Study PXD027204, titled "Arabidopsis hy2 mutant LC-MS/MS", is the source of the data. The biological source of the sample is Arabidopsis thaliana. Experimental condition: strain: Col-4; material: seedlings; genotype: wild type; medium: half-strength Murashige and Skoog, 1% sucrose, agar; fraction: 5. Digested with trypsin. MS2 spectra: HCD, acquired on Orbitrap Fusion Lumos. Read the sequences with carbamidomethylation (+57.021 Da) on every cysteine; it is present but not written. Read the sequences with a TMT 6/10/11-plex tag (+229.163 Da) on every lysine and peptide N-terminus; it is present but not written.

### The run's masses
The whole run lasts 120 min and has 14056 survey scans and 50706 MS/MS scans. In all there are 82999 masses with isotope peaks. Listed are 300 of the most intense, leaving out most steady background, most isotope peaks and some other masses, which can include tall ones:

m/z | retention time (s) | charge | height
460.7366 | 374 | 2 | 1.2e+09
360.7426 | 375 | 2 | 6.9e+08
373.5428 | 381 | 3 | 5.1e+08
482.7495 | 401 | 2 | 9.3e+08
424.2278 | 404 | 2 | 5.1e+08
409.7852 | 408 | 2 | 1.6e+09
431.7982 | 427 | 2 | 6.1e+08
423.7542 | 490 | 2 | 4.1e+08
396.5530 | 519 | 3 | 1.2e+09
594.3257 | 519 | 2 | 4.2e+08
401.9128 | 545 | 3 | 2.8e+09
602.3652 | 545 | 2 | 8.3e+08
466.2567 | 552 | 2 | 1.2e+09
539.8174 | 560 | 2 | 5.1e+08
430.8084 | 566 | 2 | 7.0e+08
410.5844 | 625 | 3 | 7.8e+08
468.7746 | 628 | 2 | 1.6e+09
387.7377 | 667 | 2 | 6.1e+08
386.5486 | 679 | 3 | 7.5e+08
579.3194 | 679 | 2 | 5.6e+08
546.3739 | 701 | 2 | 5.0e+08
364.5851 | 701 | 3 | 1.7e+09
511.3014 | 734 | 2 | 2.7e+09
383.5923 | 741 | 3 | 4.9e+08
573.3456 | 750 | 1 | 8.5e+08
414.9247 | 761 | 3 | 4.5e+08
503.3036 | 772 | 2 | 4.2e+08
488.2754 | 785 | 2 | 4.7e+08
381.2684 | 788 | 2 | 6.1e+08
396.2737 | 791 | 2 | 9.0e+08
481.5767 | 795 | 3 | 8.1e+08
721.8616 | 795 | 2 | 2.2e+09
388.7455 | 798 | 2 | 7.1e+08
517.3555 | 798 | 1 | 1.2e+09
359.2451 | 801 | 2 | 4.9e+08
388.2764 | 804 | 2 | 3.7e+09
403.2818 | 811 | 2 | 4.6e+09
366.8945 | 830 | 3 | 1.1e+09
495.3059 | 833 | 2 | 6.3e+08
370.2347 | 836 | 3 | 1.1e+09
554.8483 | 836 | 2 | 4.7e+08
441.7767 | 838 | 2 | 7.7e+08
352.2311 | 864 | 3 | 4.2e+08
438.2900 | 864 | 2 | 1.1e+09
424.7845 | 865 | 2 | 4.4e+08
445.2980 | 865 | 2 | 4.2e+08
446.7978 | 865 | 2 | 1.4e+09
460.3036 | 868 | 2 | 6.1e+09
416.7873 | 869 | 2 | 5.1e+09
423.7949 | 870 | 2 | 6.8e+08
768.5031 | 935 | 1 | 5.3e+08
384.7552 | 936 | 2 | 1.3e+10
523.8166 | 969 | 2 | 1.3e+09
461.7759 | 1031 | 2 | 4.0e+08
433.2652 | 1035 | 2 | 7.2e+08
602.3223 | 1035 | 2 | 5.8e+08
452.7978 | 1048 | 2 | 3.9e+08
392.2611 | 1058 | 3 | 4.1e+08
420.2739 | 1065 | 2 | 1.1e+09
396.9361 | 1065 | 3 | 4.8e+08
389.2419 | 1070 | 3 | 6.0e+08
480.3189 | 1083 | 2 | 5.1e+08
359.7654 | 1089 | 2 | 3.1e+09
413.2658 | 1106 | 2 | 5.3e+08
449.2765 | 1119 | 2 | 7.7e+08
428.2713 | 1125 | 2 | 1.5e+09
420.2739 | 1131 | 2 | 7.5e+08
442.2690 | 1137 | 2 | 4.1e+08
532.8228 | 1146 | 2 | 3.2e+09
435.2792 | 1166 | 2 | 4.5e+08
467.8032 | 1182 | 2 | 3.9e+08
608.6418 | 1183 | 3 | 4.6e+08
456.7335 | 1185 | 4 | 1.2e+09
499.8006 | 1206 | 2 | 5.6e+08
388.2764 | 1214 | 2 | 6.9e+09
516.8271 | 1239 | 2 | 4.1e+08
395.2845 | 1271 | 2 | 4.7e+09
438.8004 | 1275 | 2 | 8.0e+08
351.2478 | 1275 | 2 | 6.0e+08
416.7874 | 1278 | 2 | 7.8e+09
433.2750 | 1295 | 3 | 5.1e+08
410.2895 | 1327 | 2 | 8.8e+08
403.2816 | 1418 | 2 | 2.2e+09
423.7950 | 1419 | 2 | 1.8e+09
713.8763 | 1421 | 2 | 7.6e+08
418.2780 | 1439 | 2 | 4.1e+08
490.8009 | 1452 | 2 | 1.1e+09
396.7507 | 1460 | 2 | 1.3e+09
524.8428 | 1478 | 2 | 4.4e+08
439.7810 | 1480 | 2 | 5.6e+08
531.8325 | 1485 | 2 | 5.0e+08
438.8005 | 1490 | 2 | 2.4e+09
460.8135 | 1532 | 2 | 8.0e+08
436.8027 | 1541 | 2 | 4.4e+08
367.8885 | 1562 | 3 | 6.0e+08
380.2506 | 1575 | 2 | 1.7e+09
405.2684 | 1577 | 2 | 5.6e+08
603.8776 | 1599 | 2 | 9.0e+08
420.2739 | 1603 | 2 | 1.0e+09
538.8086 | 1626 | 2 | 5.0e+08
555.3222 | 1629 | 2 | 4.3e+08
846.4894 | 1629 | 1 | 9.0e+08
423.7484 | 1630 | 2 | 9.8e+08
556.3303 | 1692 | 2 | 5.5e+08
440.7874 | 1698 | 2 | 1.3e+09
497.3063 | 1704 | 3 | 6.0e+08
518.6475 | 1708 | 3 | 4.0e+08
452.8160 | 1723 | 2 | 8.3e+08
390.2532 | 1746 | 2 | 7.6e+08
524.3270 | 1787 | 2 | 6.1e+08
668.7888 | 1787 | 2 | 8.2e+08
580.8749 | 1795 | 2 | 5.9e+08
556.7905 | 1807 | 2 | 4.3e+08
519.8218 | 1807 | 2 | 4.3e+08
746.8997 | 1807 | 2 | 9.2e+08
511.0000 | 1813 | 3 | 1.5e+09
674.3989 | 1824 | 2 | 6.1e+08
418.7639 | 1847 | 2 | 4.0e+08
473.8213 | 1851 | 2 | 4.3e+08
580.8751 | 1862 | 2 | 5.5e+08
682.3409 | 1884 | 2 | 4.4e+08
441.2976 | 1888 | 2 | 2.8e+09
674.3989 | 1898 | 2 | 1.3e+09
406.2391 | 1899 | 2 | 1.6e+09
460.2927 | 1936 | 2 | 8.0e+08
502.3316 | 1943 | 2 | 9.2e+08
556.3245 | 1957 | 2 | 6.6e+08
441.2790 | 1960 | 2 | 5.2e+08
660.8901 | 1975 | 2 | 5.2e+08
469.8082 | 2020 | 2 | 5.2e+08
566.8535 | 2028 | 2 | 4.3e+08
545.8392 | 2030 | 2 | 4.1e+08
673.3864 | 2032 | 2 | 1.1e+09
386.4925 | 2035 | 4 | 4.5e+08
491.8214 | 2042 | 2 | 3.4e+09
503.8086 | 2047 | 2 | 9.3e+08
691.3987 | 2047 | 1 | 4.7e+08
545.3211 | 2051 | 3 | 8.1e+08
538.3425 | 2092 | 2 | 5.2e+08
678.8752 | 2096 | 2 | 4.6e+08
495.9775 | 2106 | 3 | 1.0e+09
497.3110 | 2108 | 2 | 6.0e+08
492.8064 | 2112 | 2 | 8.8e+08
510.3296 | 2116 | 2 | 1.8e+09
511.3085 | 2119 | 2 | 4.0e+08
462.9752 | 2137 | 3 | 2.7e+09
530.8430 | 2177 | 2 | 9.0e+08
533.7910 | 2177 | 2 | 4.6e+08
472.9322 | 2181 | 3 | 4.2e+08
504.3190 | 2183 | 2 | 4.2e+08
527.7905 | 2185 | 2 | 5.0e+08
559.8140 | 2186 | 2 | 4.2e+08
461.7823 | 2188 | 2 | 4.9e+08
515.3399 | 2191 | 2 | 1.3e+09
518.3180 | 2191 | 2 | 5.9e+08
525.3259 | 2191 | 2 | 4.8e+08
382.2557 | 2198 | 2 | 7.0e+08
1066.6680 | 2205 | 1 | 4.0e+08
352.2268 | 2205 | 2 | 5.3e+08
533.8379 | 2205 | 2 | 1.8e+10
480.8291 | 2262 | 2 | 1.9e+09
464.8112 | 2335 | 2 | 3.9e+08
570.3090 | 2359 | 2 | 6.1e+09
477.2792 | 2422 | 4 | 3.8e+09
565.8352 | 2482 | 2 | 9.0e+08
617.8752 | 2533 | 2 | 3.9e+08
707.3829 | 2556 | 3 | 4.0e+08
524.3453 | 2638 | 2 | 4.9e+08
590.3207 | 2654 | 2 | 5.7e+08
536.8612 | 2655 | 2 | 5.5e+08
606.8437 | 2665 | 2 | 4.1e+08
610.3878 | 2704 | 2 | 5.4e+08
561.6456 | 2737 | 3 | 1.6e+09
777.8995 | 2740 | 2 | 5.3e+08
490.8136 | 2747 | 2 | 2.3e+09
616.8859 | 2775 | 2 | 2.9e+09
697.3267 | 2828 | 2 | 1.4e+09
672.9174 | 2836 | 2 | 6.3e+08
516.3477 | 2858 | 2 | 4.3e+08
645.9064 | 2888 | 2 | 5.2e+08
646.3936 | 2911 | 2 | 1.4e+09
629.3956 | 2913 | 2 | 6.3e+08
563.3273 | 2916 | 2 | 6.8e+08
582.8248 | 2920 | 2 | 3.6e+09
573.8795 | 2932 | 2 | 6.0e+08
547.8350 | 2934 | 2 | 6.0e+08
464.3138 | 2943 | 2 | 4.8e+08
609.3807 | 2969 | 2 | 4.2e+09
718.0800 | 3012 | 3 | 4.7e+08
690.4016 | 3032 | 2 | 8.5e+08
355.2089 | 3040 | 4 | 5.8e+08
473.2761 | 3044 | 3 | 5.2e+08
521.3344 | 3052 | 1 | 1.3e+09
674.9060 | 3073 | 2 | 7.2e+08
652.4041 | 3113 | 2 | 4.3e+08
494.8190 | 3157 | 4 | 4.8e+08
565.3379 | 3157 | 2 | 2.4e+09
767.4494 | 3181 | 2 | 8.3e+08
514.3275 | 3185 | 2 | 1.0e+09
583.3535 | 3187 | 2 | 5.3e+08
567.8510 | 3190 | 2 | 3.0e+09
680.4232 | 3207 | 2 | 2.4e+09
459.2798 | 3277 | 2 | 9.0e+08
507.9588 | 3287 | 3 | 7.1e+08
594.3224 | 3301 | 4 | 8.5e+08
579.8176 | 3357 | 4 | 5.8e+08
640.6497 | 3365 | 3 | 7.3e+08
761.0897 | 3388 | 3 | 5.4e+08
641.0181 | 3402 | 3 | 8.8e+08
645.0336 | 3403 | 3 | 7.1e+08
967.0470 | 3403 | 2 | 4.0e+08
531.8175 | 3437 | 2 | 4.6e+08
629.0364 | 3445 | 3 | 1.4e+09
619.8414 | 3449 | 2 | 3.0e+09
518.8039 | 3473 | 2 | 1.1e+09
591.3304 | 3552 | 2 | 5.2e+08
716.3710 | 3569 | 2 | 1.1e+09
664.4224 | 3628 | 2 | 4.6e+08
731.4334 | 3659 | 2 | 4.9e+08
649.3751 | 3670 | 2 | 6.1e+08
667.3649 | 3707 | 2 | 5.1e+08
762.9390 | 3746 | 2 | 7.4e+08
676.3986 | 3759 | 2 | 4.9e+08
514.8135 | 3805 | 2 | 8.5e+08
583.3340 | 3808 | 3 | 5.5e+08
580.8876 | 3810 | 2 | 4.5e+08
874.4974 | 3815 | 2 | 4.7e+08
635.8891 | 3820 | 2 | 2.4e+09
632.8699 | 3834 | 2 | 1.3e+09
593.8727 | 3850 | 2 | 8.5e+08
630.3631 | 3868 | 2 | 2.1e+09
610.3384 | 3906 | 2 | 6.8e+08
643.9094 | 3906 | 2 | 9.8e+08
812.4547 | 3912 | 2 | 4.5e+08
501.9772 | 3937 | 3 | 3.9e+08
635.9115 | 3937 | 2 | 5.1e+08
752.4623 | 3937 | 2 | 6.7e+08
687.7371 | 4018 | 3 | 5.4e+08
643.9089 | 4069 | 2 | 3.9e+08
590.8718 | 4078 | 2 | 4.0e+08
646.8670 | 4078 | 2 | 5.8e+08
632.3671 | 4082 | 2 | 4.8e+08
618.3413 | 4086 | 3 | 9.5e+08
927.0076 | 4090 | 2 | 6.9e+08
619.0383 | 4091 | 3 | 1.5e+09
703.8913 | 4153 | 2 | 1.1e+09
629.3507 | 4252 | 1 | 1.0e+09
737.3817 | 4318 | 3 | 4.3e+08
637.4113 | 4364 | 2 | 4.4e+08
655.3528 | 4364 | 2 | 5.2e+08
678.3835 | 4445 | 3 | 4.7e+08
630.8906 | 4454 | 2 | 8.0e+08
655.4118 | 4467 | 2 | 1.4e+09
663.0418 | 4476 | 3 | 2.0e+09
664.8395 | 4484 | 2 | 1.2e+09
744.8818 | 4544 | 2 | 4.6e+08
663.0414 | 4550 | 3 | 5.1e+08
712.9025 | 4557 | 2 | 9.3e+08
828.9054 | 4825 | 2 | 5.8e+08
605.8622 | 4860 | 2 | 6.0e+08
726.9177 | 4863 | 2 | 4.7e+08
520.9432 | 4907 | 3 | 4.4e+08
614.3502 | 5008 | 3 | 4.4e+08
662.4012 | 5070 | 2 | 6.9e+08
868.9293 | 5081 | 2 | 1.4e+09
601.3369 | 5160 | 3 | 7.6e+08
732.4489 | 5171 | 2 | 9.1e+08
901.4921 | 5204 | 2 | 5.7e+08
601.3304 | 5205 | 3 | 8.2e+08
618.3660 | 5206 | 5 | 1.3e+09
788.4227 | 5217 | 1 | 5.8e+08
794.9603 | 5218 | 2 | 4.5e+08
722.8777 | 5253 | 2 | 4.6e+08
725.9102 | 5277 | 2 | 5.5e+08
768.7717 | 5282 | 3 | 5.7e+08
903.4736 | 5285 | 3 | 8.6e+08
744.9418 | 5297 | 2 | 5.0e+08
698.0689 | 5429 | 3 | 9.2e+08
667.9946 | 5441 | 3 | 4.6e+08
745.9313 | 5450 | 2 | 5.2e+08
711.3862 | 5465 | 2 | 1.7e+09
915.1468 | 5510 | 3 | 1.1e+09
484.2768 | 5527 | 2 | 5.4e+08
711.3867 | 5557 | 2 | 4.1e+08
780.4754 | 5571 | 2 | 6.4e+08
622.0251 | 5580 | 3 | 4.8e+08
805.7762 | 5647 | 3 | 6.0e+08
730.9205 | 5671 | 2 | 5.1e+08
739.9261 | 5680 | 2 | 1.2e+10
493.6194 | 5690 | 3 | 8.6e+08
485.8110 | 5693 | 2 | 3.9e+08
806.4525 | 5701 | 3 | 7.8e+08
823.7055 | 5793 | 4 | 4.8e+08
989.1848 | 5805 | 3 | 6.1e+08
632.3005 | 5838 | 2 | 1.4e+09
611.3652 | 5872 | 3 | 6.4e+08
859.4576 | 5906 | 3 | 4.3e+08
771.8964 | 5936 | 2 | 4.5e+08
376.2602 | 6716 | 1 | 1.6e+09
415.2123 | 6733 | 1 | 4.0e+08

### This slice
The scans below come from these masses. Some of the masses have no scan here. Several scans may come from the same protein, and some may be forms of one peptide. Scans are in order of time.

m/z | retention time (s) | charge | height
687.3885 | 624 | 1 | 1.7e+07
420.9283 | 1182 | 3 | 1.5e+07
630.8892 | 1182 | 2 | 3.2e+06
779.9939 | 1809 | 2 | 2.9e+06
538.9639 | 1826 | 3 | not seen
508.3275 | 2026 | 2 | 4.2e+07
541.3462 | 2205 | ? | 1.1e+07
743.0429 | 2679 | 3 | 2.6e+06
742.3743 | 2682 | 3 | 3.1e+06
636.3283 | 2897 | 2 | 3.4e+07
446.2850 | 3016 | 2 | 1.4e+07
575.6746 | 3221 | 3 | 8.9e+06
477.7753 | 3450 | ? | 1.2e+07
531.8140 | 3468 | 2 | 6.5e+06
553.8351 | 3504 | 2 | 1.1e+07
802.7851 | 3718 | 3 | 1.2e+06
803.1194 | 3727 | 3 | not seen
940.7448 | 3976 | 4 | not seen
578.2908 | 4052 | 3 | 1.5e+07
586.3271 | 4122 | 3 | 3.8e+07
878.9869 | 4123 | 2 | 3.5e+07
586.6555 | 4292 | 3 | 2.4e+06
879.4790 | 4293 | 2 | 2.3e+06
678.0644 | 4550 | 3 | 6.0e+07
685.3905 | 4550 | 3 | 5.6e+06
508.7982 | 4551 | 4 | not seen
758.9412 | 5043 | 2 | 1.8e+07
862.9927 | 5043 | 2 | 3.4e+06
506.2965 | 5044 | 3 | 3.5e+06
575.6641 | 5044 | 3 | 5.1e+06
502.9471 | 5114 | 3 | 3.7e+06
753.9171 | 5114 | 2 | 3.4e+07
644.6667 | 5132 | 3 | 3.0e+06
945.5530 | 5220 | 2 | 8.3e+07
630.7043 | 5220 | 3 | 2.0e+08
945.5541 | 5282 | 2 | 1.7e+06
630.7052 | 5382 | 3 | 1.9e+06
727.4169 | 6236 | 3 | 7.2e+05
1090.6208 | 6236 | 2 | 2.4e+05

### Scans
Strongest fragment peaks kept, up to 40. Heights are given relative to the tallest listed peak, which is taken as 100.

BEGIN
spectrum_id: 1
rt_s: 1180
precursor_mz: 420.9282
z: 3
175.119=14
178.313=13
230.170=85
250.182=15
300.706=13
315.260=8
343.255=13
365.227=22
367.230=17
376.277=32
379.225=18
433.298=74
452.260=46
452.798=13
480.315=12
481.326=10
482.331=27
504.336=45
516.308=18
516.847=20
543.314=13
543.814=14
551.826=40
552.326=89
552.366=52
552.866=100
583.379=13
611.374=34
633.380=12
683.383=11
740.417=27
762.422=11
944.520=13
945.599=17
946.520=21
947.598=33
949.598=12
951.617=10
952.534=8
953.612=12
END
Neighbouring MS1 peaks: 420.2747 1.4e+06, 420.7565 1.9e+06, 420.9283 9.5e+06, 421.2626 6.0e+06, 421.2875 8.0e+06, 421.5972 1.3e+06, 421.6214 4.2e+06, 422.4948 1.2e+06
Ranking: {"IREEAGK": "99%"}
What each peak is: 230.170: cleaved tag, 250.182: b2^2, 315.260: a1, 343.255: b1, 376.277: y1, 379.225: b4^2, 433.298: y2, 482.331: b2-17, 504.336: y3, 611.374: b3-17, 633.380: y4, 740.417: b4-17, 762.422: y5

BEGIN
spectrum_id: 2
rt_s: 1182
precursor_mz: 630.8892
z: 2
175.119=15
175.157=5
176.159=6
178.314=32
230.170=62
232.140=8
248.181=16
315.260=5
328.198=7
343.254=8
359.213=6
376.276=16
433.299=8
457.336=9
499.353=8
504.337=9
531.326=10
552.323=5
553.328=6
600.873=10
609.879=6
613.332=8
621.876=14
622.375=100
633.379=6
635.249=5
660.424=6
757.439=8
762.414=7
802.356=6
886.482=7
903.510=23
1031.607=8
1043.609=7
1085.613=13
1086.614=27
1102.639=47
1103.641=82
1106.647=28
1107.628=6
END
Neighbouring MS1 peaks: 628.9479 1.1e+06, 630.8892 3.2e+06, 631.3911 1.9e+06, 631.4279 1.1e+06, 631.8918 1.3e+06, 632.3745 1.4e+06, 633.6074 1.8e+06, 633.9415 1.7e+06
The same neutral mass as scan 1, at another charge and at about the same time. The peaks in common include scan 1's b1, y1, y2, y3, y4 and y5.
Ranking: {"IREEAGK": "99%"}
What each peak is: 230.170: cleaved tag, 315.260: a1, 343.254: b1, 376.276: y1, 433.299: y2, 499.353: b2, 504.337: y3, 621.876: p-18^2, 622.375: p-17^2, 633.379: y4, 757.439: b4, 762.414: y5

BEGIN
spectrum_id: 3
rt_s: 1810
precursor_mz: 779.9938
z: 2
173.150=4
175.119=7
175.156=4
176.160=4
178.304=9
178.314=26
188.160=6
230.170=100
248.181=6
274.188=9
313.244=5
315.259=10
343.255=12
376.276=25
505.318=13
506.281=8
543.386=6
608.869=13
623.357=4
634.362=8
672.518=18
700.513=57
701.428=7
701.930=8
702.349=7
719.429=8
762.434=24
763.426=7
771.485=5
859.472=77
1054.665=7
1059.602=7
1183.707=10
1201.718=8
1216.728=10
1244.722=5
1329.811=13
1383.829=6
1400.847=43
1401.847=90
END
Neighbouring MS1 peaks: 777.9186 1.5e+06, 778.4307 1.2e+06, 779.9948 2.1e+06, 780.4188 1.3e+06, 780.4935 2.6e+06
Ranking: {"LKPQEEK": "99%"}
What each peak is: 230.170: cleaved tag, 315.259: a1, 343.255: b1, 376.276: y1, 505.318: y2, 608.869: y6^2, 634.362: y3, 672.518: a2, 700.513: b2, 771.485: p-17^2, 859.472: y5, 1054.665: b5, 1183.707: b6, 1216.728: y6

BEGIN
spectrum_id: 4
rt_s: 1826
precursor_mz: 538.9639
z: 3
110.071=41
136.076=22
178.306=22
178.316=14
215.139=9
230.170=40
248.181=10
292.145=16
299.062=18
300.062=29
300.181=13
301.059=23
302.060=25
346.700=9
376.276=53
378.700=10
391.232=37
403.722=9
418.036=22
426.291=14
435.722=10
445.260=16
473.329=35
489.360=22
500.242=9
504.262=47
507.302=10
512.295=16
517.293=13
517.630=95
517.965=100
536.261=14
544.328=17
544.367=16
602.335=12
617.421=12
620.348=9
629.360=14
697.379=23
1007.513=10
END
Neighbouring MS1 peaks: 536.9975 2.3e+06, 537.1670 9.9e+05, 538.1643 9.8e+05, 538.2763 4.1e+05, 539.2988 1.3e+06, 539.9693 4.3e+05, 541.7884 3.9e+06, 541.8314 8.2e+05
Ranking: {"RPYYM[+15.9949]DAPK": "55%"}
What each peak is: 136.076: Y immonium, 230.170: cleaved tag, 376.276: y1, 403.722: y5^2, 473.329: y2, 517.630: p-64^3, 517.965: p-64^3 13C, 536.261: b6^2, 544.367: y3, 629.360: b3-17, 1007.513: b6-64

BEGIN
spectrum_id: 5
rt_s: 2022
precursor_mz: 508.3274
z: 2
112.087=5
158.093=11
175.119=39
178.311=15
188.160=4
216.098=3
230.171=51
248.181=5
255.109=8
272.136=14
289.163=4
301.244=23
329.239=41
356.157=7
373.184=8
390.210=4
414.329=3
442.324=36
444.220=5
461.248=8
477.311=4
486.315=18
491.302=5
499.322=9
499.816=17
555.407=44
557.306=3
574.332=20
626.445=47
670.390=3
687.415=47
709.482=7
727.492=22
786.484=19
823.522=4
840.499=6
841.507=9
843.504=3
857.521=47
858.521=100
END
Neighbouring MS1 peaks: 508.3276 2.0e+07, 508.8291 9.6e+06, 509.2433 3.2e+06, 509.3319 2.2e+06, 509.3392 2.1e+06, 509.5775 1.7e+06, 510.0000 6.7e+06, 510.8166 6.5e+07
Ranking: {"VILATNR": "99%"}
What each peak is: 112.087: R-17 immonium, 158.093: y1-17, 175.119: y1, 216.098: internal TN, 230.171: cleaved tag, 272.136: y2-17, 289.163: y2, 301.244: a1, 329.239: b1, 373.184: y3-17, 390.210: y3, 414.329: a2, 442.324: b2, 444.220: y4-17, 461.248: y4, 499.322: p-18^2, 499.816: p-17^2, 555.407: b3, 557.306: y5-17, 574.332: y5, 626.445: b4, 670.390: y6-17, 687.415: y6, 709.482: b5-18, 727.492: b5, 823.522: b6-18

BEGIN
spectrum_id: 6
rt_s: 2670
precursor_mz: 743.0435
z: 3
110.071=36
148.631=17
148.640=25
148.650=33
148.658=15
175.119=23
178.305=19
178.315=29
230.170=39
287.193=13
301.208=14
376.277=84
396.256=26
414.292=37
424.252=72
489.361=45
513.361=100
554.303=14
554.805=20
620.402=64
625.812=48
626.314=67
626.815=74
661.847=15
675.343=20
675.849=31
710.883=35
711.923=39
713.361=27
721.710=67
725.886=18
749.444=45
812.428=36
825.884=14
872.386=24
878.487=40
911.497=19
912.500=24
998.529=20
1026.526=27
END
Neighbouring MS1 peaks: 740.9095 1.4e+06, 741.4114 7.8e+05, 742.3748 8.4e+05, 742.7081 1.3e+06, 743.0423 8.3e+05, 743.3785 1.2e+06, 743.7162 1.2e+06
Ranking: {"ALVPGCGGGHDVVAM[+15.9949]ASPER selected as M+2": "80%"}
What each peak is: 110.071: H immonium, 175.119: y1, 230.170: cleaved tag, 301.208: b1, 414.292: b2, 513.361: b3, 625.812: b11^2, 626.314: b11^2 13C, 626.815: b11^2 13C2, 675.343: b12^2, 675.849: b12^2 13C, 713.361: y7-64, 812.428: y8-64, 911.497: y9-64, 912.500: y9-64 13C, 998.529: b9, 1026.526: y10-64

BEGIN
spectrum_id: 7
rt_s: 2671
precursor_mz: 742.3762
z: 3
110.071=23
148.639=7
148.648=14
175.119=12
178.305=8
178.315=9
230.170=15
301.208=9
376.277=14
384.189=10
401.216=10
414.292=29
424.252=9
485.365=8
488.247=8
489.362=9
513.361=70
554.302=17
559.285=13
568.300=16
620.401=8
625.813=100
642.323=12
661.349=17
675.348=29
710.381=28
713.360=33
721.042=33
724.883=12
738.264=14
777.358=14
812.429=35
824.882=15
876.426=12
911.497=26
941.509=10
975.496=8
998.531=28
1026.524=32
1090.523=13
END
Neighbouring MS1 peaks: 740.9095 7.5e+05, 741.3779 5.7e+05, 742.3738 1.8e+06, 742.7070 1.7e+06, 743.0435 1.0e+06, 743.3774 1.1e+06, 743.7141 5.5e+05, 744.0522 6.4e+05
Ranking: {"ALVPGCGGGHDVVAM[+15.9949]ASPER": "99%"}
What each peak is: 110.071: H immonium, 175.119: y1, 230.170: cleaved tag, 301.208: b1, 384.189: y3-17, 401.216: y3, 414.292: b2, 485.365: a3, 488.247: y4, 513.361: b3, 559.285: y5, 568.300: b10^2, 625.813: b11^2, 642.323: y6-64, 675.348: b12^2, 713.360: y7-64, 721.042: p-64^3, 724.883: b13^2, 777.358: y7, 812.429: y8-64, 876.426: y8, 911.497: y9-64, 941.509: b8, 975.496: y9, 998.531: b9, 1026.524: y10-64, 1090.523: y10

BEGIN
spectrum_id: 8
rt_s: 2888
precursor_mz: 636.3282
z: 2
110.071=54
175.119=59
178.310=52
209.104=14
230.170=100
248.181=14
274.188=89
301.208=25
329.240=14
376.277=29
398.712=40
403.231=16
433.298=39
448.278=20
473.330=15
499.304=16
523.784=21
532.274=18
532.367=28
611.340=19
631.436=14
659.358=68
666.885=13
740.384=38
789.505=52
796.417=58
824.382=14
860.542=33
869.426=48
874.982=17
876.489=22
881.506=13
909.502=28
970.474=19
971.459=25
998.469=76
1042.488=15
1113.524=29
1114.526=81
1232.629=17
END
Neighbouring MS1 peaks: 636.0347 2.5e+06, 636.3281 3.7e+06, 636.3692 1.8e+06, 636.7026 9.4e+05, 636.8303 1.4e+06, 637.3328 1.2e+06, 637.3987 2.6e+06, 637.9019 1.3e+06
Ranking: {"AFYEEEVR": "99%"}
What each peak is: 175.119: y1, 230.170: cleaved tag, 274.188: y2, 301.208: b1, 403.231: y3, 448.278: b2, 532.274: y4, 611.340: b3, 740.384: b4, 824.382: y6, 869.426: b5, 970.474: a6, 998.469: b6
Further peaks fit a co-eluting peptide: LSGGDHIHAGTVVGK [z=3] - 376.277: y1, 433.298: y2, 532.367: y3, 631.436: y4, 659.358: b5, 789.505: y6, 796.417: b6, 860.542: y7, 909.502: b7

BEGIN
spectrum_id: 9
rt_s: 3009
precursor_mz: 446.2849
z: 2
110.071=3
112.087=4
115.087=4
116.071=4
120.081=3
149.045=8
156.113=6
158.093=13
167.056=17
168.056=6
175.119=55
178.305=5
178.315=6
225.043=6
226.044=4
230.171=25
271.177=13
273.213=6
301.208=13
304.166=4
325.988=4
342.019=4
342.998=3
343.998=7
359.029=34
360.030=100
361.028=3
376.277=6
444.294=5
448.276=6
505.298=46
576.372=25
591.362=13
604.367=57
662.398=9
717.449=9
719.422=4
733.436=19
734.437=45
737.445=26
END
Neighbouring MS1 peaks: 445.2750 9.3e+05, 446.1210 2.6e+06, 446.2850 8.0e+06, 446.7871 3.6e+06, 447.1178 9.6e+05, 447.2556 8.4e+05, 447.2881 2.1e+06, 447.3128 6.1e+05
Ranking: unknown

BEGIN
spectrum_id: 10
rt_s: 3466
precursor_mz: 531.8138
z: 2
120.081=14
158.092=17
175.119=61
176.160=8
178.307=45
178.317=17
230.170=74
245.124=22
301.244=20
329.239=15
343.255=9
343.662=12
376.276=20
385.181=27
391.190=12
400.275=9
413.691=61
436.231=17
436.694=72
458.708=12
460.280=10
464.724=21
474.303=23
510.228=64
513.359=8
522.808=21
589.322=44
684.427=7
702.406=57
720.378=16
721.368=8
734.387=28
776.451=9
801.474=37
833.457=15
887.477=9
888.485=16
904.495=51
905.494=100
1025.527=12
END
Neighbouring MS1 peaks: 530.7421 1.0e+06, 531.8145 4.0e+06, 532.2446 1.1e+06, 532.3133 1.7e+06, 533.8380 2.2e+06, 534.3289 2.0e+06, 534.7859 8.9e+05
Ranking: {"VMELVSR": "98%"}
What each peak is: 158.092: y1-17, 175.119: y1, 230.170: cleaved tag, 245.124: y2-17, 301.244: a1, 329.239: b1, 460.280: b2, 474.303: y4, 522.808: p-18^2, 589.322: b3, 702.406: b4, 734.387: y6, 801.474: b5
Further peaks fit a co-eluting peptide: IGINGFGR [z=2] - 400.275: b2, 436.231: y4, 513.359: b3, 684.427: b5, 720.378: y7

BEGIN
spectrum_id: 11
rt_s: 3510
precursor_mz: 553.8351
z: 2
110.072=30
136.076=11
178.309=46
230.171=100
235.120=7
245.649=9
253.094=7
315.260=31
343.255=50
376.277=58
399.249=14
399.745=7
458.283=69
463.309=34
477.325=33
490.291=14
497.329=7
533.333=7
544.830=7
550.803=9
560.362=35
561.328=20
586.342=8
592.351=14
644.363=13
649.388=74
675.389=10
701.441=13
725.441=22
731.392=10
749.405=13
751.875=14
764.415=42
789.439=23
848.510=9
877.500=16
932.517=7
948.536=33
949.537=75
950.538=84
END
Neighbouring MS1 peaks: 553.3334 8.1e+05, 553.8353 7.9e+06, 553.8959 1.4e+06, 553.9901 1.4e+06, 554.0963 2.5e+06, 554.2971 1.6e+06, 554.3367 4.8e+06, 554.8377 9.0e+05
Ranking: no peptide assigned

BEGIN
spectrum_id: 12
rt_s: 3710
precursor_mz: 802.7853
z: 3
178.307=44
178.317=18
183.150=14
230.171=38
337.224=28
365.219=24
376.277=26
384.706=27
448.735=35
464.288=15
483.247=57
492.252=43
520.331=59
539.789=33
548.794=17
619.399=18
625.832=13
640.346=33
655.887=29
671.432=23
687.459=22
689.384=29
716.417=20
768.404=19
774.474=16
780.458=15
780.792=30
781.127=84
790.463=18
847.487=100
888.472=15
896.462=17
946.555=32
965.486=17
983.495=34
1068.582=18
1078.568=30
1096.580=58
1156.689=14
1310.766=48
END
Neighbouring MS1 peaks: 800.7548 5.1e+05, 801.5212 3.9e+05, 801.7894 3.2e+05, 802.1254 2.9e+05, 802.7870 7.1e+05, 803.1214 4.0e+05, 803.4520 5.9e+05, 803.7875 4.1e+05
Ranking: {"CLHQQSLPGPLVGGNVGSK": "99%"}
What each peak is: 230.171: cleaved tag, 365.219: internal LPGP, 376.277: y1, 384.706: b4^2, 448.735: b5^2, 464.288: internal PGPLV, 483.247: b6-18^2, 492.252: b6^2, 520.331: y3, 539.789: b7-18^2, 548.794: b7^2, 619.399: y4, 625.832: b9^2, 640.346: b3, 655.887: y12^2, 716.417: y5-17, 768.404: b4, 790.463: y6, 847.487: y7, 896.462: b5, 946.555: y8, 965.486: b6-18, 983.495: b6, 1068.582: a7, 1078.568: b7-18, 1096.580: b7, 1156.689: y10, 1310.766: y12

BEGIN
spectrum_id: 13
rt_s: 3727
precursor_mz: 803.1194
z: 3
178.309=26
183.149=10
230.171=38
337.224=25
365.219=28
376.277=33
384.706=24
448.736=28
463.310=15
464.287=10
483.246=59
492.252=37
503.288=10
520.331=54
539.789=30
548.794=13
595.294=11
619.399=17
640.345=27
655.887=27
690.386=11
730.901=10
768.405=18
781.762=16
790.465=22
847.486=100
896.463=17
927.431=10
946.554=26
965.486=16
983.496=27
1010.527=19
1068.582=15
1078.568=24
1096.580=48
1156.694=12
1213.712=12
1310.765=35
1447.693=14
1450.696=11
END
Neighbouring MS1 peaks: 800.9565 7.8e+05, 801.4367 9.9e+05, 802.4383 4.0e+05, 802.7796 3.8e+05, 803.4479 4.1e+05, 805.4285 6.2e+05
Ranking: {"CLHQQSLPGPLVGGNVGSK selected as M+1": "99%"}
What each peak is: 230.171: cleaved tag, 365.219: internal LPGP, 376.277: y1, 384.706: b4^2, 448.736: b5^2, 463.310: y2, 464.287: internal PGPLV, 483.246: b6-18^2, 492.252: b6^2, 503.288: b2, 520.331: y3, 539.789: b7-18^2, 548.794: b7^2, 619.399: y4, 640.345: b3, 655.887: y12^2, 730.901: b11^2, 768.405: b4, 790.465: y6, 847.486: y7, 896.463: b5, 946.554: y8, 965.486: b6-18, 983.496: b6, 1068.582: a7, 1078.568: b7-18, 1096.580: b7, 1156.694: y10, 1213.712: y11, 1310.765: y12

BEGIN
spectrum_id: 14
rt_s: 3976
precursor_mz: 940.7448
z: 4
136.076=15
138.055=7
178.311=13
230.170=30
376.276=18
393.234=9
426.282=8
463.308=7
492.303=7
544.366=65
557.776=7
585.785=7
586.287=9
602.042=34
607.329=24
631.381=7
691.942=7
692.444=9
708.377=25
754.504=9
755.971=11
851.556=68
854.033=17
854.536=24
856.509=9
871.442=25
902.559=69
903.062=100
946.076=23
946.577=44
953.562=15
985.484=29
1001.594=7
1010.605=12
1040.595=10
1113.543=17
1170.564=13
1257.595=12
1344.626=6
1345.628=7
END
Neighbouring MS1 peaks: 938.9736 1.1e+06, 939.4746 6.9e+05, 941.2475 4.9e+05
Ranking: {"YVDTYNQGSSSM[+15.9949]YQSPPVQSSKPPIPAK": "99%"}
What each peak is: 136.076: Y immonium, 230.170: cleaved tag, 376.276: y1, 393.234: b1, 426.282: y6^2, 492.303: b2, 544.366: y3, 602.042: y13^3, 607.329: b3, 691.942: y9^2, 692.444: y9^2 13C, 708.377: b4, 754.504: y5, 755.971: y10^2, 851.556: y6, 854.033: y12^2, 854.536: y12^2 13C, 856.509: internal PVQSSK, 871.442: b5, 902.559: y13^2, 903.062: y13^2 13C, 946.076: y14^2, 946.577: y14^2 13C, 985.484: b6, 1001.594: y15-17^2, 1113.543: b7, 1170.564: b8, 1257.595: b9, 1344.626: b10, 1345.628: b10 13C

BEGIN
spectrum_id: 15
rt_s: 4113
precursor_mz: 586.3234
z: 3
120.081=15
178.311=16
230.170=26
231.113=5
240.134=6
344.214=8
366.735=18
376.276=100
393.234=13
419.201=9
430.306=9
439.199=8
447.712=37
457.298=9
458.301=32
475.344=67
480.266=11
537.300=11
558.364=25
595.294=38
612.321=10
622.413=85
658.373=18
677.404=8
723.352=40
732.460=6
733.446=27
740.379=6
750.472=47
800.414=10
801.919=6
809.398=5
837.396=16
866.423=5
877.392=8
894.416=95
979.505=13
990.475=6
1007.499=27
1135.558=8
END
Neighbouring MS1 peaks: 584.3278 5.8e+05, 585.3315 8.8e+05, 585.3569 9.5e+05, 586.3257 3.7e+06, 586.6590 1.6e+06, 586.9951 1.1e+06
Ranking: {"YSDQNGLQFVK": "90%"}
What each peak is: 120.081: F immonium, 230.170: cleaved tag, 376.276: y1, 393.234: b1, 475.344: y2, 480.266: b2, 595.294: b3, 622.413: y3, 723.352: b4, 732.460: y4-18, 733.446: y4-17, 750.472: y4, 809.398: a5, 837.396: b5, 866.423: a6, 877.392: b6-17, 894.416: b6, 979.505: a7, 990.475: b7-17, 1007.499: b7, 1135.558: b8

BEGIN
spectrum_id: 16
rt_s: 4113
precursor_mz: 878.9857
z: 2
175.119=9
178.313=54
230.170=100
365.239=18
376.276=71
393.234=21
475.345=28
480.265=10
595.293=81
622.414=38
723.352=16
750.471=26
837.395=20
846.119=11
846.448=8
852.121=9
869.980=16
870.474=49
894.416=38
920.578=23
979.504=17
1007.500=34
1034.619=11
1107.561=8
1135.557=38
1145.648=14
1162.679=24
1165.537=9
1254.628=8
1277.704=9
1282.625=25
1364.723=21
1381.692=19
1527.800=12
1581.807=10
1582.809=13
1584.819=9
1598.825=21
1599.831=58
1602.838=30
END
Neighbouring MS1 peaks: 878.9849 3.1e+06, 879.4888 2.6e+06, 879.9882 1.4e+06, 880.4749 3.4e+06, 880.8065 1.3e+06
The same neutral mass as scan 15, in a different charge state and at about the same time. Recurring here: that scan's b5, b6, b7, b8, y1, y2, y3 and y4.
Ranking: {"YSDQNGLQFVK": "99%"}
What each peak is: 230.170: cleaved tag, 365.239: a1, 376.276: y1, 393.234: b1, 475.345: y2, 480.265: b2, 595.293: b3, 622.414: y3, 723.352: b4, 750.471: y4, 837.395: b5, 869.980: p-18^2, 870.474: p-17^2, 894.416: b6, 920.578: y6, 979.504: a7, 1007.500: b7, 1034.619: y7, 1107.561: a8, 1135.557: b8, 1145.648: y8-17, 1162.679: y8, 1254.628: a9, 1277.704: y9, 1282.625: b9, 1381.692: b10

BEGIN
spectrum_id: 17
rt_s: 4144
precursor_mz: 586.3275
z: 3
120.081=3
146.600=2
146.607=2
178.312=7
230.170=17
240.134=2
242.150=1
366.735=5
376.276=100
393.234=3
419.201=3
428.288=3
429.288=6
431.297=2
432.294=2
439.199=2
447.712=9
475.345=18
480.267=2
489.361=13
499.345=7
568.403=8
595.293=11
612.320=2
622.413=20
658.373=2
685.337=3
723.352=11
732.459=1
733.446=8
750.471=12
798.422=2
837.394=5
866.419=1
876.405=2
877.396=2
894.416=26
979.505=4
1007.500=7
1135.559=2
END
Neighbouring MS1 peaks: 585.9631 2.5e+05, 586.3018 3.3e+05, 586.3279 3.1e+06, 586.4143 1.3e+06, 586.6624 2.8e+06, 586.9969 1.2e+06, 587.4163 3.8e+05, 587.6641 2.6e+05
Same neutral mass as scan 16, at another charge. The peaks in common include scan 16's b5, b6, b7, b8, y1, y2, y3 and y4.
Ranking: {"YSDQNGLQFVK": "99%"}
What each peak is: 120.081: F immonium, 230.170: cleaved tag, 242.150: internal LQ, 376.276: y1, 393.234: b1, 475.345: y2, 480.267: b2, 595.293: b3, 622.413: y3, 723.352: b4, 732.459: y4-18, 733.446: y4-17, 750.471: y4, 837.394: b5, 866.419: a6, 876.405: b6-18, 877.396: b6-17, 894.416: b6, 979.505: a7, 1007.500: b7, 1135.559: b8

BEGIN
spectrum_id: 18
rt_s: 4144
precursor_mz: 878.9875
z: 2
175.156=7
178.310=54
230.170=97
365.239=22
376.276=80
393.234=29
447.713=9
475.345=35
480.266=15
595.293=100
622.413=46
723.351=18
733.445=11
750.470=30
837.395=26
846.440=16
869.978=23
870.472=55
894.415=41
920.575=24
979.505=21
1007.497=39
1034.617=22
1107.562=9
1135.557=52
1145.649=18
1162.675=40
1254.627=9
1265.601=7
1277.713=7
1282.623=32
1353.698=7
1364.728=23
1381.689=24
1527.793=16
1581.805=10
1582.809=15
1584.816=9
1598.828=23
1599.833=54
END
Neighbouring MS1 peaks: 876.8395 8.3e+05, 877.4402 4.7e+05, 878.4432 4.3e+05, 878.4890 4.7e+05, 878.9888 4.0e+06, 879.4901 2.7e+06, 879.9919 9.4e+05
Same neutral mass as scan 17, in a different charge state and at about the same time. Shared peaks include scan 17's b5, b6, b7, b8, y1, y2, y3 and y4.
Ranking: {"YSDQNGLQFVK": "99%"}
What each peak is: 230.170: cleaved tag, 365.239: a1, 376.276: y1, 393.234: b1, 475.345: y2, 480.266: b2, 595.293: b3, 622.413: y3, 723.351: b4, 733.445: y4-17, 750.470: y4, 837.395: b5, 869.978: p-18^2, 870.472: p-17^2, 894.415: b6, 920.575: y6, 979.505: a7, 1007.497: b7, 1034.617: y7, 1107.562: a8, 1135.557: b8, 1145.649: y8-17, 1162.675: y8, 1254.627: a9, 1265.601: b9-17, 1277.713: y9, 1282.623: b9, 1353.698: a10, 1364.728: y10, 1381.689: b10

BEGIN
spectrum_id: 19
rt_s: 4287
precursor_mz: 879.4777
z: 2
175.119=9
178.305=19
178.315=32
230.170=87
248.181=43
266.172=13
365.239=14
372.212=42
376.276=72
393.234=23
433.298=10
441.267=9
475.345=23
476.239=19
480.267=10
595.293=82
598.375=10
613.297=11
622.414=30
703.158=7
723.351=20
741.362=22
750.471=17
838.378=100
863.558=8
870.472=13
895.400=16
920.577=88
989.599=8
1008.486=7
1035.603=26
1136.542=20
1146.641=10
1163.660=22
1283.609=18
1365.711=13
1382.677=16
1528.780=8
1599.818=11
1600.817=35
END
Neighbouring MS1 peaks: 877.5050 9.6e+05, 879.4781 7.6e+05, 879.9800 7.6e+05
Relative to scan 17, the neutral mass is about 0.98 Da heavier. Recurring here: scan 17's b1, b2, b3, b4, y1, y2, y3 and y4. Shifted by that mass: scan 17's b5 to 838.378, b6 to 895.400, b7 to 1008.486, b8 to 1136.542.
Ranking: {"YSDQN[+0.9840]GLQFVK": "99%"}
What each peak is: 230.170: cleaved tag, 365.239: a1, 376.276: y1, 393.234: b1, 475.345: y2, 480.267: b2, 595.293: b3, 622.414: y3, 723.351: b4, 750.471: y4, 838.378: b5, 863.558: y5, 870.472: p-18^2, 895.400: b6, 920.577: y6, 1008.486: b7, 1035.603: y7, 1136.542: b8, 1146.641: y8-17, 1163.660: y8, 1283.609: b9, 1365.711: y10, 1382.677: b10

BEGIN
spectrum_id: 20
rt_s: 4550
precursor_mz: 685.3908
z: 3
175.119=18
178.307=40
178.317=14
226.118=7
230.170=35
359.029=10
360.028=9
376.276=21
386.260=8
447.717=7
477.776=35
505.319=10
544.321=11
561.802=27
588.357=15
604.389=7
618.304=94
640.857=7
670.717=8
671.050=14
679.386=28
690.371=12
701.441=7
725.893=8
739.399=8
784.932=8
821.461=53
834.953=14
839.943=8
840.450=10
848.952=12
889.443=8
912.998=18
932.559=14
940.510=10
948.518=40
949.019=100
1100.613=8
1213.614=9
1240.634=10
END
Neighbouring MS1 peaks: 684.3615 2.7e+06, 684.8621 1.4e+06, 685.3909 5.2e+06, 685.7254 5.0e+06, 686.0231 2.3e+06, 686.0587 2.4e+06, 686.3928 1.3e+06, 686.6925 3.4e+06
Ranking: {"GVTTIIGGGDSVAAVEK and a sodium ion in place of a proton (+21.982 Da), position not fixed by the fragments": "90%"}
What each peak is: 230.170: cleaved tag, 376.276: y1, 386.260: b2, 505.319: y2, 588.357: b4, 604.389: y3, 679.386: p-18^3, 701.441: b5, 834.953: y15^2, 932.559: y7, 1240.634: y11

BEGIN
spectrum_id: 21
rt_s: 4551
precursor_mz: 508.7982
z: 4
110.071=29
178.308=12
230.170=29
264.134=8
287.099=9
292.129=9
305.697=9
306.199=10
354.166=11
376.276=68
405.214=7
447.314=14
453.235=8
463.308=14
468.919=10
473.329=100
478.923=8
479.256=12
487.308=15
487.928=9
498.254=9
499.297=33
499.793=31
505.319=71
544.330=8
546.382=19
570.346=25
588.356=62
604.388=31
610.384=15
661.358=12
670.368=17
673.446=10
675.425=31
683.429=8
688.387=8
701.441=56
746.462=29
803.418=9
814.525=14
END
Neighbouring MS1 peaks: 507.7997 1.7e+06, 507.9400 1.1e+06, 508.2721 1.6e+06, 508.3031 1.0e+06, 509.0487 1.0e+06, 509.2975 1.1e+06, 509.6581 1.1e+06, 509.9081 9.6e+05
Against scan 20, this peptide measures about 21.99 Da lighter. The peaks in common include that scan's b4, b5, y1, y2 and y3.
Ranking: {"GVTTIIGGGDSVAAVEK": "99%"}
What each peak is: 230.170: cleaved tag, 287.099: internal GGGD, 376.276: y1, 487.308: b3, 505.319: y2, 570.346: b4-18, 588.356: b4, 604.388: y3, 673.446: a5, 675.425: y4, 683.429: b5-18, 701.441: b5, 746.462: y5, 814.525: b6

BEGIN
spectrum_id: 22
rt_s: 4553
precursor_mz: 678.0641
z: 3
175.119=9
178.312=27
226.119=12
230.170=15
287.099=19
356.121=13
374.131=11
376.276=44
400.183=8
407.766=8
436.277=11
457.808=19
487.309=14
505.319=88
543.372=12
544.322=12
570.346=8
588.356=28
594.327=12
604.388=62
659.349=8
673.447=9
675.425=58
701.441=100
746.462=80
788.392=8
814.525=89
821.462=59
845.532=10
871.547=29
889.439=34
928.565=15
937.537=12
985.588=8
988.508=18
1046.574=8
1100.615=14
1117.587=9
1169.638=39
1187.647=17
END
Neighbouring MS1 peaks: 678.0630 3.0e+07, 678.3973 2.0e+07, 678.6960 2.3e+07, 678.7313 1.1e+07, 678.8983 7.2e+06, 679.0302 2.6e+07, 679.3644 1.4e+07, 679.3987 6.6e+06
Same neutral mass as scan 21, in a different charge state and at about the same time. Shared peaks include scan 21's b4, b5, b6, y1, y2, y3, y4 and y5.
Ranking: {"GVTTIIGGGDSVAAVEK": "99%"}
What each peak is: 230.170: cleaved tag, 287.099: internal GGGD, 376.276: y1, 487.309: b3, 505.319: y2, 570.346: b4-18, 588.356: b4, 604.388: y3, 673.447: a5, 675.425: y4, 701.441: b5, 746.462: y5, 814.525: b6, 845.532: y6, 871.547: b7, 928.565: b8, 985.588: b9, 1100.615: b10, 1169.638: b11-18, 1187.647: b11
Further peaks fit a co-eluting peptide: LSIYDPQVTEDQIQR [z=3] - 175.119: y1, 543.372: b3, 544.322: y4, 659.349: y5, 788.392: y6, 821.462: b5, 889.439: y7, 988.508: y8, 1046.574: b7

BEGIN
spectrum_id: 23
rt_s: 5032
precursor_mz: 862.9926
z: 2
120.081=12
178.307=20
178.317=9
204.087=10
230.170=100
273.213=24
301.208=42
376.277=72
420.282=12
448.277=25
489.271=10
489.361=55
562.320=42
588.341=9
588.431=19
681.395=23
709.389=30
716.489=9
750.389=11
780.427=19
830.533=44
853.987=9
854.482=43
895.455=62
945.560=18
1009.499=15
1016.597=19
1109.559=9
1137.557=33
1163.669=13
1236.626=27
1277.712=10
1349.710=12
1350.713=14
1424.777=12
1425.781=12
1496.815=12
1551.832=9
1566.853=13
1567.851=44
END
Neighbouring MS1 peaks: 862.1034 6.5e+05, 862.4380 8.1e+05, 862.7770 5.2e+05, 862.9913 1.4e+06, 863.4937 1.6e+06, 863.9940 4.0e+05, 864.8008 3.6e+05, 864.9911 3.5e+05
Ranking: {"AFNFADNQVLK": "99%"}
What each peak is: 120.081: F immonium, 230.170: cleaved tag, 273.213: a1, 301.208: b1, 376.277: y1, 420.282: a2, 448.277: b2, 489.361: y2, 562.320: b3, 588.431: y3, 681.395: a4, 709.389: b4, 716.489: y4, 780.427: b5, 830.533: y5, 853.987: p-18^2, 854.482: p-17^2, 895.455: b6, 945.560: y6, 1009.499: b7, 1016.597: y7, 1109.559: a8, 1137.557: b8, 1163.669: y8, 1236.626: b9, 1277.712: y9, 1349.710: b10, 1350.713: b10 13C, 1424.777: y10, 1425.781: y10 13C

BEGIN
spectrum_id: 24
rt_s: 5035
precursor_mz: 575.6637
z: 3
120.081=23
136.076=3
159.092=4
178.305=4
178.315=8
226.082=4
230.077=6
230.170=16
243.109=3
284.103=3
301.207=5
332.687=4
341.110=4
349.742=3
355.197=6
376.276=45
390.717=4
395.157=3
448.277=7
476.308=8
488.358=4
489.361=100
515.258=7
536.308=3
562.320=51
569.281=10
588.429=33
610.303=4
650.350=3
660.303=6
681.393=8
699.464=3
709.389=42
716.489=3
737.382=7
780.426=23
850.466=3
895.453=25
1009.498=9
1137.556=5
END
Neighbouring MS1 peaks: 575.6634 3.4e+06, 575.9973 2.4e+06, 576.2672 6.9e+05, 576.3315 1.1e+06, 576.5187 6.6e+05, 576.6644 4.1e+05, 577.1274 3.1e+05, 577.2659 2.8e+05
Same neutral mass as scan 23, at another charge and at about the same time. Shared peaks include scan 23's b5, b6, b7, b8, y1, y2, y3 and y4.
Ranking: {"AFNFADNQVLK": "99%"}
What each peak is: 120.081: F immonium, 230.077: internal DN, 230.170: cleaved tag, 243.109: internal NQ, 301.207: b1, 376.276: y1, 448.277: b2, 489.361: y2, 562.320: b3, 588.429: y3, 681.393: a4, 699.464: y4-17, 709.389: b4, 716.489: y4, 780.426: b5, 895.453: b6, 1009.498: b7, 1137.556: b8

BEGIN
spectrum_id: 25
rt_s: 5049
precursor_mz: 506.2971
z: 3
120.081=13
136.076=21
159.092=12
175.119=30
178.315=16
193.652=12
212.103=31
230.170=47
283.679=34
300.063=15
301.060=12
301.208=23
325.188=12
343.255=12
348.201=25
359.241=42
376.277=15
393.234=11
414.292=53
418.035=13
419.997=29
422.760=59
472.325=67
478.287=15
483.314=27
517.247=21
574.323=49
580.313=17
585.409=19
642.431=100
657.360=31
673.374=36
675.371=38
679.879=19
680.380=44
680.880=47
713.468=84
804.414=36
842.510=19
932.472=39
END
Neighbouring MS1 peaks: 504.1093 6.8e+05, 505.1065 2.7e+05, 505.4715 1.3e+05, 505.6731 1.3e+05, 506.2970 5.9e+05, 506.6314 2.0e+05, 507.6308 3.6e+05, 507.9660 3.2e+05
Ranking: {"AICTEAGLLALR": "99%"}
What each peak is: 175.119: y1, 230.170: cleaved tag, 301.208: b1, 359.241: y3, 414.292: b2, 472.325: y4, 574.323: b3, 585.409: y5, 642.431: y6, 657.360: b4-18, 675.371: b4, 713.468: y7, 804.414: b5, 842.510: y8, 932.472: b7

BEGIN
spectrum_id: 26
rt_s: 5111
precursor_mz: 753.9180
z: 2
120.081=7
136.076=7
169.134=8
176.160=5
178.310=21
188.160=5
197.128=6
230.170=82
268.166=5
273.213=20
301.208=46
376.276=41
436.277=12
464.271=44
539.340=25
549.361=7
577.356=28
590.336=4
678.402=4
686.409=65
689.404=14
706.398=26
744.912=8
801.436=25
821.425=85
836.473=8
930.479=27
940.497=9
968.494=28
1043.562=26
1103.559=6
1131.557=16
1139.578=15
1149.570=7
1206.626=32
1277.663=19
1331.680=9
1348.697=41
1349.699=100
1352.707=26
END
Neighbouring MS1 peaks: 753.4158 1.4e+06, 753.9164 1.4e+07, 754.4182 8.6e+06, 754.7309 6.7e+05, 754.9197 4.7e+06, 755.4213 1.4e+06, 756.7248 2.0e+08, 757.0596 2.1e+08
Ranking: {"AYLEDFYK": "99%"}
What each peak is: 120.081: F immonium, 136.076: Y immonium, 230.170: cleaved tag, 273.213: a1, 301.208: b1, 376.276: y1, 436.277: a2, 464.271: b2, 539.340: y2, 549.361: a3, 577.356: b3, 678.402: a4, 686.409: y3, 706.398: b4, 744.912: p-18^2, 801.436: y4, 821.425: b5, 930.479: y5, 940.497: a6, 968.494: b6, 1043.562: y6, 1103.559: a7, 1131.557: b7, 1206.626: y7

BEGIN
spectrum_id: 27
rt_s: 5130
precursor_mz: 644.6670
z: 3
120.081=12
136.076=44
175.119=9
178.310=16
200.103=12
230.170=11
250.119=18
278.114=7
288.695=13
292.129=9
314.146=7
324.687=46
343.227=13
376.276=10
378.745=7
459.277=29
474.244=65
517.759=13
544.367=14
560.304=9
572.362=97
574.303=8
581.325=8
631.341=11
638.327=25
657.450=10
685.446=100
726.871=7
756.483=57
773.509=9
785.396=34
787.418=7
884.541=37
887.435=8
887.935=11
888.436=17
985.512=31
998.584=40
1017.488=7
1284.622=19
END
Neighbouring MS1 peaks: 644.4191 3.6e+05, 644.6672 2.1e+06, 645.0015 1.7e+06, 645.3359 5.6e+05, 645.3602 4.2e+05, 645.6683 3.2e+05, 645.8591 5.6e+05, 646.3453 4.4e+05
Ranking: {"FRDPSDSIFGTFGTR": "99%"}
What each peak is: 120.081: F immonium, 175.119: y1, 230.170: cleaved tag, 324.687: b3^2, 474.244: b6^2, 517.759: b7^2, 574.303: b8^2, 631.341: b3-17, 638.327: y6, 726.871: b11^2, 785.396: y7, 985.512: y9, 1017.488: b7-17, 1284.622: y12

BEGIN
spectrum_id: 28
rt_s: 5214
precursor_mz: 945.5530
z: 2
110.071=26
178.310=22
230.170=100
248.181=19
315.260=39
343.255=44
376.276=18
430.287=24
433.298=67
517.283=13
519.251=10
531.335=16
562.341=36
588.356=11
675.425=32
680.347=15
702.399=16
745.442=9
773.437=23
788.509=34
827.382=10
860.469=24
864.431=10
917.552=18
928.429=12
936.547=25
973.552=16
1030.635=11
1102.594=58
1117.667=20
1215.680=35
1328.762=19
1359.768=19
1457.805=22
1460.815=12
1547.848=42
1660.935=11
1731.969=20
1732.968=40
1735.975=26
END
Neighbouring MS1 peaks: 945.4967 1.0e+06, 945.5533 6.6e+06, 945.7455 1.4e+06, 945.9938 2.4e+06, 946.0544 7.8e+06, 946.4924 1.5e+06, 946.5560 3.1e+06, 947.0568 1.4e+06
Ranking: {"ISTGGGASLELLEGK": "99%"}
What each peak is: 230.170: cleaved tag, 315.260: a1, 343.255: b1, 376.276: y1, 430.287: b2, 433.298: y2, 531.335: b3, 562.341: y3, 588.356: b4, 675.425: y4, 702.399: b6, 745.442: a7, 773.437: b7, 788.509: y5, 860.469: b8, 917.552: y6, 936.547: p-18^2, 973.552: b9, 1030.635: y7, 1102.594: b10, 1117.667: y8, 1215.680: b11, 1328.762: b12, 1359.768: y12, 1457.805: b13, 1460.815: y13, 1547.848: y14

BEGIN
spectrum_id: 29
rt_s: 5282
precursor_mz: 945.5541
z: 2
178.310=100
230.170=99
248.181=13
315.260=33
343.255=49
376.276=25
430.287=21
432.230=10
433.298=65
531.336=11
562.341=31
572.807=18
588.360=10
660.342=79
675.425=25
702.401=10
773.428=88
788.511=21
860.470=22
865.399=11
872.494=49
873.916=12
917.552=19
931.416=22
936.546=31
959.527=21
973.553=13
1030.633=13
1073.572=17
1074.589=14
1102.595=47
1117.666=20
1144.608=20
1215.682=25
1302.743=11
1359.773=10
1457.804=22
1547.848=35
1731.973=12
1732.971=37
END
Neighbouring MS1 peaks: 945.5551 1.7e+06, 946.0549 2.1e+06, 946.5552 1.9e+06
The same precursor as scan 28. Recurring here: that scan's y3, y4, y5, y6, y7, y8, y12 and y14.
Ranking: {"ISTGGGASLELLEGK": "99%"}
What each peak is: 230.170: cleaved tag, 315.260: a1, 343.255: b1, 376.276: y1, 430.287: b2, 433.298: y2, 531.336: b3, 562.341: y3, 588.360: b4, 675.425: y4, 702.401: b6, 773.428: b7, 788.511: y5, 860.470: b8, 917.552: y6, 936.546: p-18^2, 973.553: b9, 1030.633: y7, 1102.595: b10, 1117.666: y8, 1215.682: b11, 1302.743: y11, 1359.773: y12, 1457.804: b13, 1547.848: y14

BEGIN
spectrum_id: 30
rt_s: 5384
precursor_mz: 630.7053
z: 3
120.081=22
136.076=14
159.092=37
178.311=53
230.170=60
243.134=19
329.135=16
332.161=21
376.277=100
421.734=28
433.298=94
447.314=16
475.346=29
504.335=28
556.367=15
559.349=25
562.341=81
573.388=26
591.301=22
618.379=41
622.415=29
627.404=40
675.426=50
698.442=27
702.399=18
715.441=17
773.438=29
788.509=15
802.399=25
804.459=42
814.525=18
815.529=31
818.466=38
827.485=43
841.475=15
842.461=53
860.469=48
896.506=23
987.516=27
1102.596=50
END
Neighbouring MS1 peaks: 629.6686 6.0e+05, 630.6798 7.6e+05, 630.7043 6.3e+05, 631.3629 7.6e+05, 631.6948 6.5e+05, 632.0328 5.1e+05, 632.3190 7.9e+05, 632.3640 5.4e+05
The same neutral mass as scan 29, at another charge, but 2 min later. Recurring here: scan 29's b7, b8, b10, y1, y2, y3, y4 and y5.
Ranking: {"ISTGGGASLELLEGK": "99%"}
What each peak is: 230.170: cleaved tag, 376.277: y1, 433.298: y2, 562.341: y3, 675.426: y4, 702.399: b6, 773.438: b7, 788.509: y5, 842.461: b8-18, 860.469: b8, 1102.596: b10

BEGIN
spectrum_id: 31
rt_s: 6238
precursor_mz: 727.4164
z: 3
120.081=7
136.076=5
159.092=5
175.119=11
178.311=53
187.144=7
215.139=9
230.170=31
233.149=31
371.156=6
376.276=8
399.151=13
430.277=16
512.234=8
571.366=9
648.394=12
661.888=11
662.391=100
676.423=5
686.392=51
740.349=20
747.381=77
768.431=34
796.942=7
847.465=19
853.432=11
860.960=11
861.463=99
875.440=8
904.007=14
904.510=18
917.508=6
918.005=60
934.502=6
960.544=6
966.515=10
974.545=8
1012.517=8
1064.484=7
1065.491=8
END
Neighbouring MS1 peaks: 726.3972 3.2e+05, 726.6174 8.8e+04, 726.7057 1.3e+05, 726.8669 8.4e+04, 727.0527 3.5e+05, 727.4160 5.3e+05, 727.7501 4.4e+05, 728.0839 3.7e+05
Ranking: {"SMYELLKPDGELITL": "99%"}
What each peak is: 136.076: Y immonium, 215.139: y2-18, 230.170: cleaved tag, 233.149: y2, 399.151: internal PDGE, 512.234: internal PDGEL, 662.391: b7^2, 740.349: b4, 768.431: b9^2, 796.942: b10^2, 853.432: b5, 861.463: b11^2, 918.005: b12^2, 966.515: b6, 974.545: b13^2

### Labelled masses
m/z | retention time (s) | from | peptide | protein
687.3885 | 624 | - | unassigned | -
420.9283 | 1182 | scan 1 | IREEAGK | XXT3 (or a close relative)
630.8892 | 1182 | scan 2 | IREEAGK | XXT3 (or a close relative)
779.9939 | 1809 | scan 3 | LKPQEEK | RPT2A (or a close relative)
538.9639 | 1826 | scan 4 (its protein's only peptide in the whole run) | RPYYM[+15.9949]DAPK (uncertain) | CLPR3, if the peptide is right (rests on one peptide)
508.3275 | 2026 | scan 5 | VILATNR | RPT2A (or a close relative)
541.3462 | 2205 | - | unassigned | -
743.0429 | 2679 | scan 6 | ALVPGCGGGHDVVAM[+15.9949]ASPER selected as M+2 (uncertain) | HOL1, if the peptide is right
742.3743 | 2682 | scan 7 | ALVPGCGGGHDVVAM[+15.9949]ASPER | HOL1
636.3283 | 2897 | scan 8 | AFYEEEVR | VHA-d1 (or a close relative)
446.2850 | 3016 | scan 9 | unassigned | -
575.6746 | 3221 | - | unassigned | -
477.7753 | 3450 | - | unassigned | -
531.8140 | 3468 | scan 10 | VMELVSR | SEC15B
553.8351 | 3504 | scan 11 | unassigned | -
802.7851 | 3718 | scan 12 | CLHQQSLPGPLVGGNVGSK | MAG5
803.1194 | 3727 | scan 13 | CLHQQSLPGPLVGGNVGSK selected as M+1 | MAG5
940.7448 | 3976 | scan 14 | YVDTYNQGSSSM[+15.9949]YQSPPVQSSKPPIPAK | MAG5
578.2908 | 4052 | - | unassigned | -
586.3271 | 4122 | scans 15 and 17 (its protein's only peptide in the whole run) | YSDQNGLQFVK | PSB28 (rests on one peptide)
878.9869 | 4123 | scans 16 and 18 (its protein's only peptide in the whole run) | YSDQNGLQFVK | PSB28 (rests on one peptide)
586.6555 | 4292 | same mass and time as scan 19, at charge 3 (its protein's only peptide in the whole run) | YSDQN[+0.9840]GLQFVK | PSB28 (rests on one peptide)
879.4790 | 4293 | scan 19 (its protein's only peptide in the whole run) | YSDQN[+0.9840]GLQFVK | PSB28 (rests on one peptide)
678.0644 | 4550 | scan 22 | GVTTIIGGGDSVAAVEK | PGK1 (or a close relative)
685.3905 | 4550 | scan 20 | GVTTIIGGGDSVAAVEK and a sodium ion in place of a proton (+21.982 Da), position not fixed by the fragments | PGK1 (or a close relative)
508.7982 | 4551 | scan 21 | GVTTIIGGGDSVAAVEK | PGK1 (or a close relative)
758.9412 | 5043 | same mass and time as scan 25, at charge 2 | AICTEAGLLALR | RPT2A (or a close relative)
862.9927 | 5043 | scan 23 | AFNFADNQVLK | XXT3 (or a close relative)
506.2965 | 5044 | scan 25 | AICTEAGLLALR | RPT2A (or a close relative)
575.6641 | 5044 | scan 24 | AFNFADNQVLK | XXT3 (or a close relative)
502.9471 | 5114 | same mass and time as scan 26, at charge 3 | AYLEDFYK | VHA-d1
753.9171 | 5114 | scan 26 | AYLEDFYK | VHA-d1
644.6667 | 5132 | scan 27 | FRDPSDSIFGTFGTR | SEC15B
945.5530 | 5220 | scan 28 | ISTGGGASLELLEGK | PGK1 (or a close relative)
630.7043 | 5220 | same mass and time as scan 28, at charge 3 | ISTGGGASLELLEGK | PGK1 (or a close relative)
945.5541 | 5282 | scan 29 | ISTGGGASLELLEGK | PGK1 (or a close relative)
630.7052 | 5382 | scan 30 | ISTGGGASLELLEGK | PGK1 (or a close relative)
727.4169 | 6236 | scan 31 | SMYELLKPDGELITL | HOL1
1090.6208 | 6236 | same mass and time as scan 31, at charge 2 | SMYELLKPDGELITL | HOL1

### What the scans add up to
- Scans 1, 2, 23 and 24: 2 peptides of Probable xyloglucan 6-xylosyltransferase 3 (XXT3, Q9LF80). These scans cover residues 296-302 and 402-412 of its 457 residues. Each could also come from a close relative.
- Scans 3, 5 and 25: 3 peptides of 26S proteasome regulatory subunit 4 homolog A (RPT2A, Q9SZD4). These scans cover residues 88-94, 330-336 and 400-411 of its 443 residues. Each could also come from a close relative.
- Scans 7 and 31: 2 peptides of Thiocyanate methyltransferase 1 (HOL1, Q0WP12). These scans cover residues 70-89 and 156-170 of its 227 residues. Scan 6 may belong here too.
- Scans 8 and 26: 2 peptides of V-type proton ATPase subunit d1 (VHA-d1, Q9LJI5). These scans cover residues 188-195 and 292-299 of its 351 residues. 1 of the peptides could also come from a close relative.
- Scans 10 and 27: 2 peptides of Exocyst complex component SEC15B (SEC15B, F4JHH5). These scans cover residues 147-153 and 751-765 of its 787 residues.
- Scans 12, 13 and 14: 2 peptides of Protein transport protein SEC16A homolog (MAG5, Q9FGK9). These scans cover residues 586-604 and 1192-1219 of its 1350 residues.
- Scans 20, 21, 22, 28, 29 and 30: 2 peptides of Phosphoglycerate kinase 1, chloroplastic (PGK1, Q9LD57). These scans cover residues 425-441 and 451-465 of its 481 residues. Each could also come from a close relative.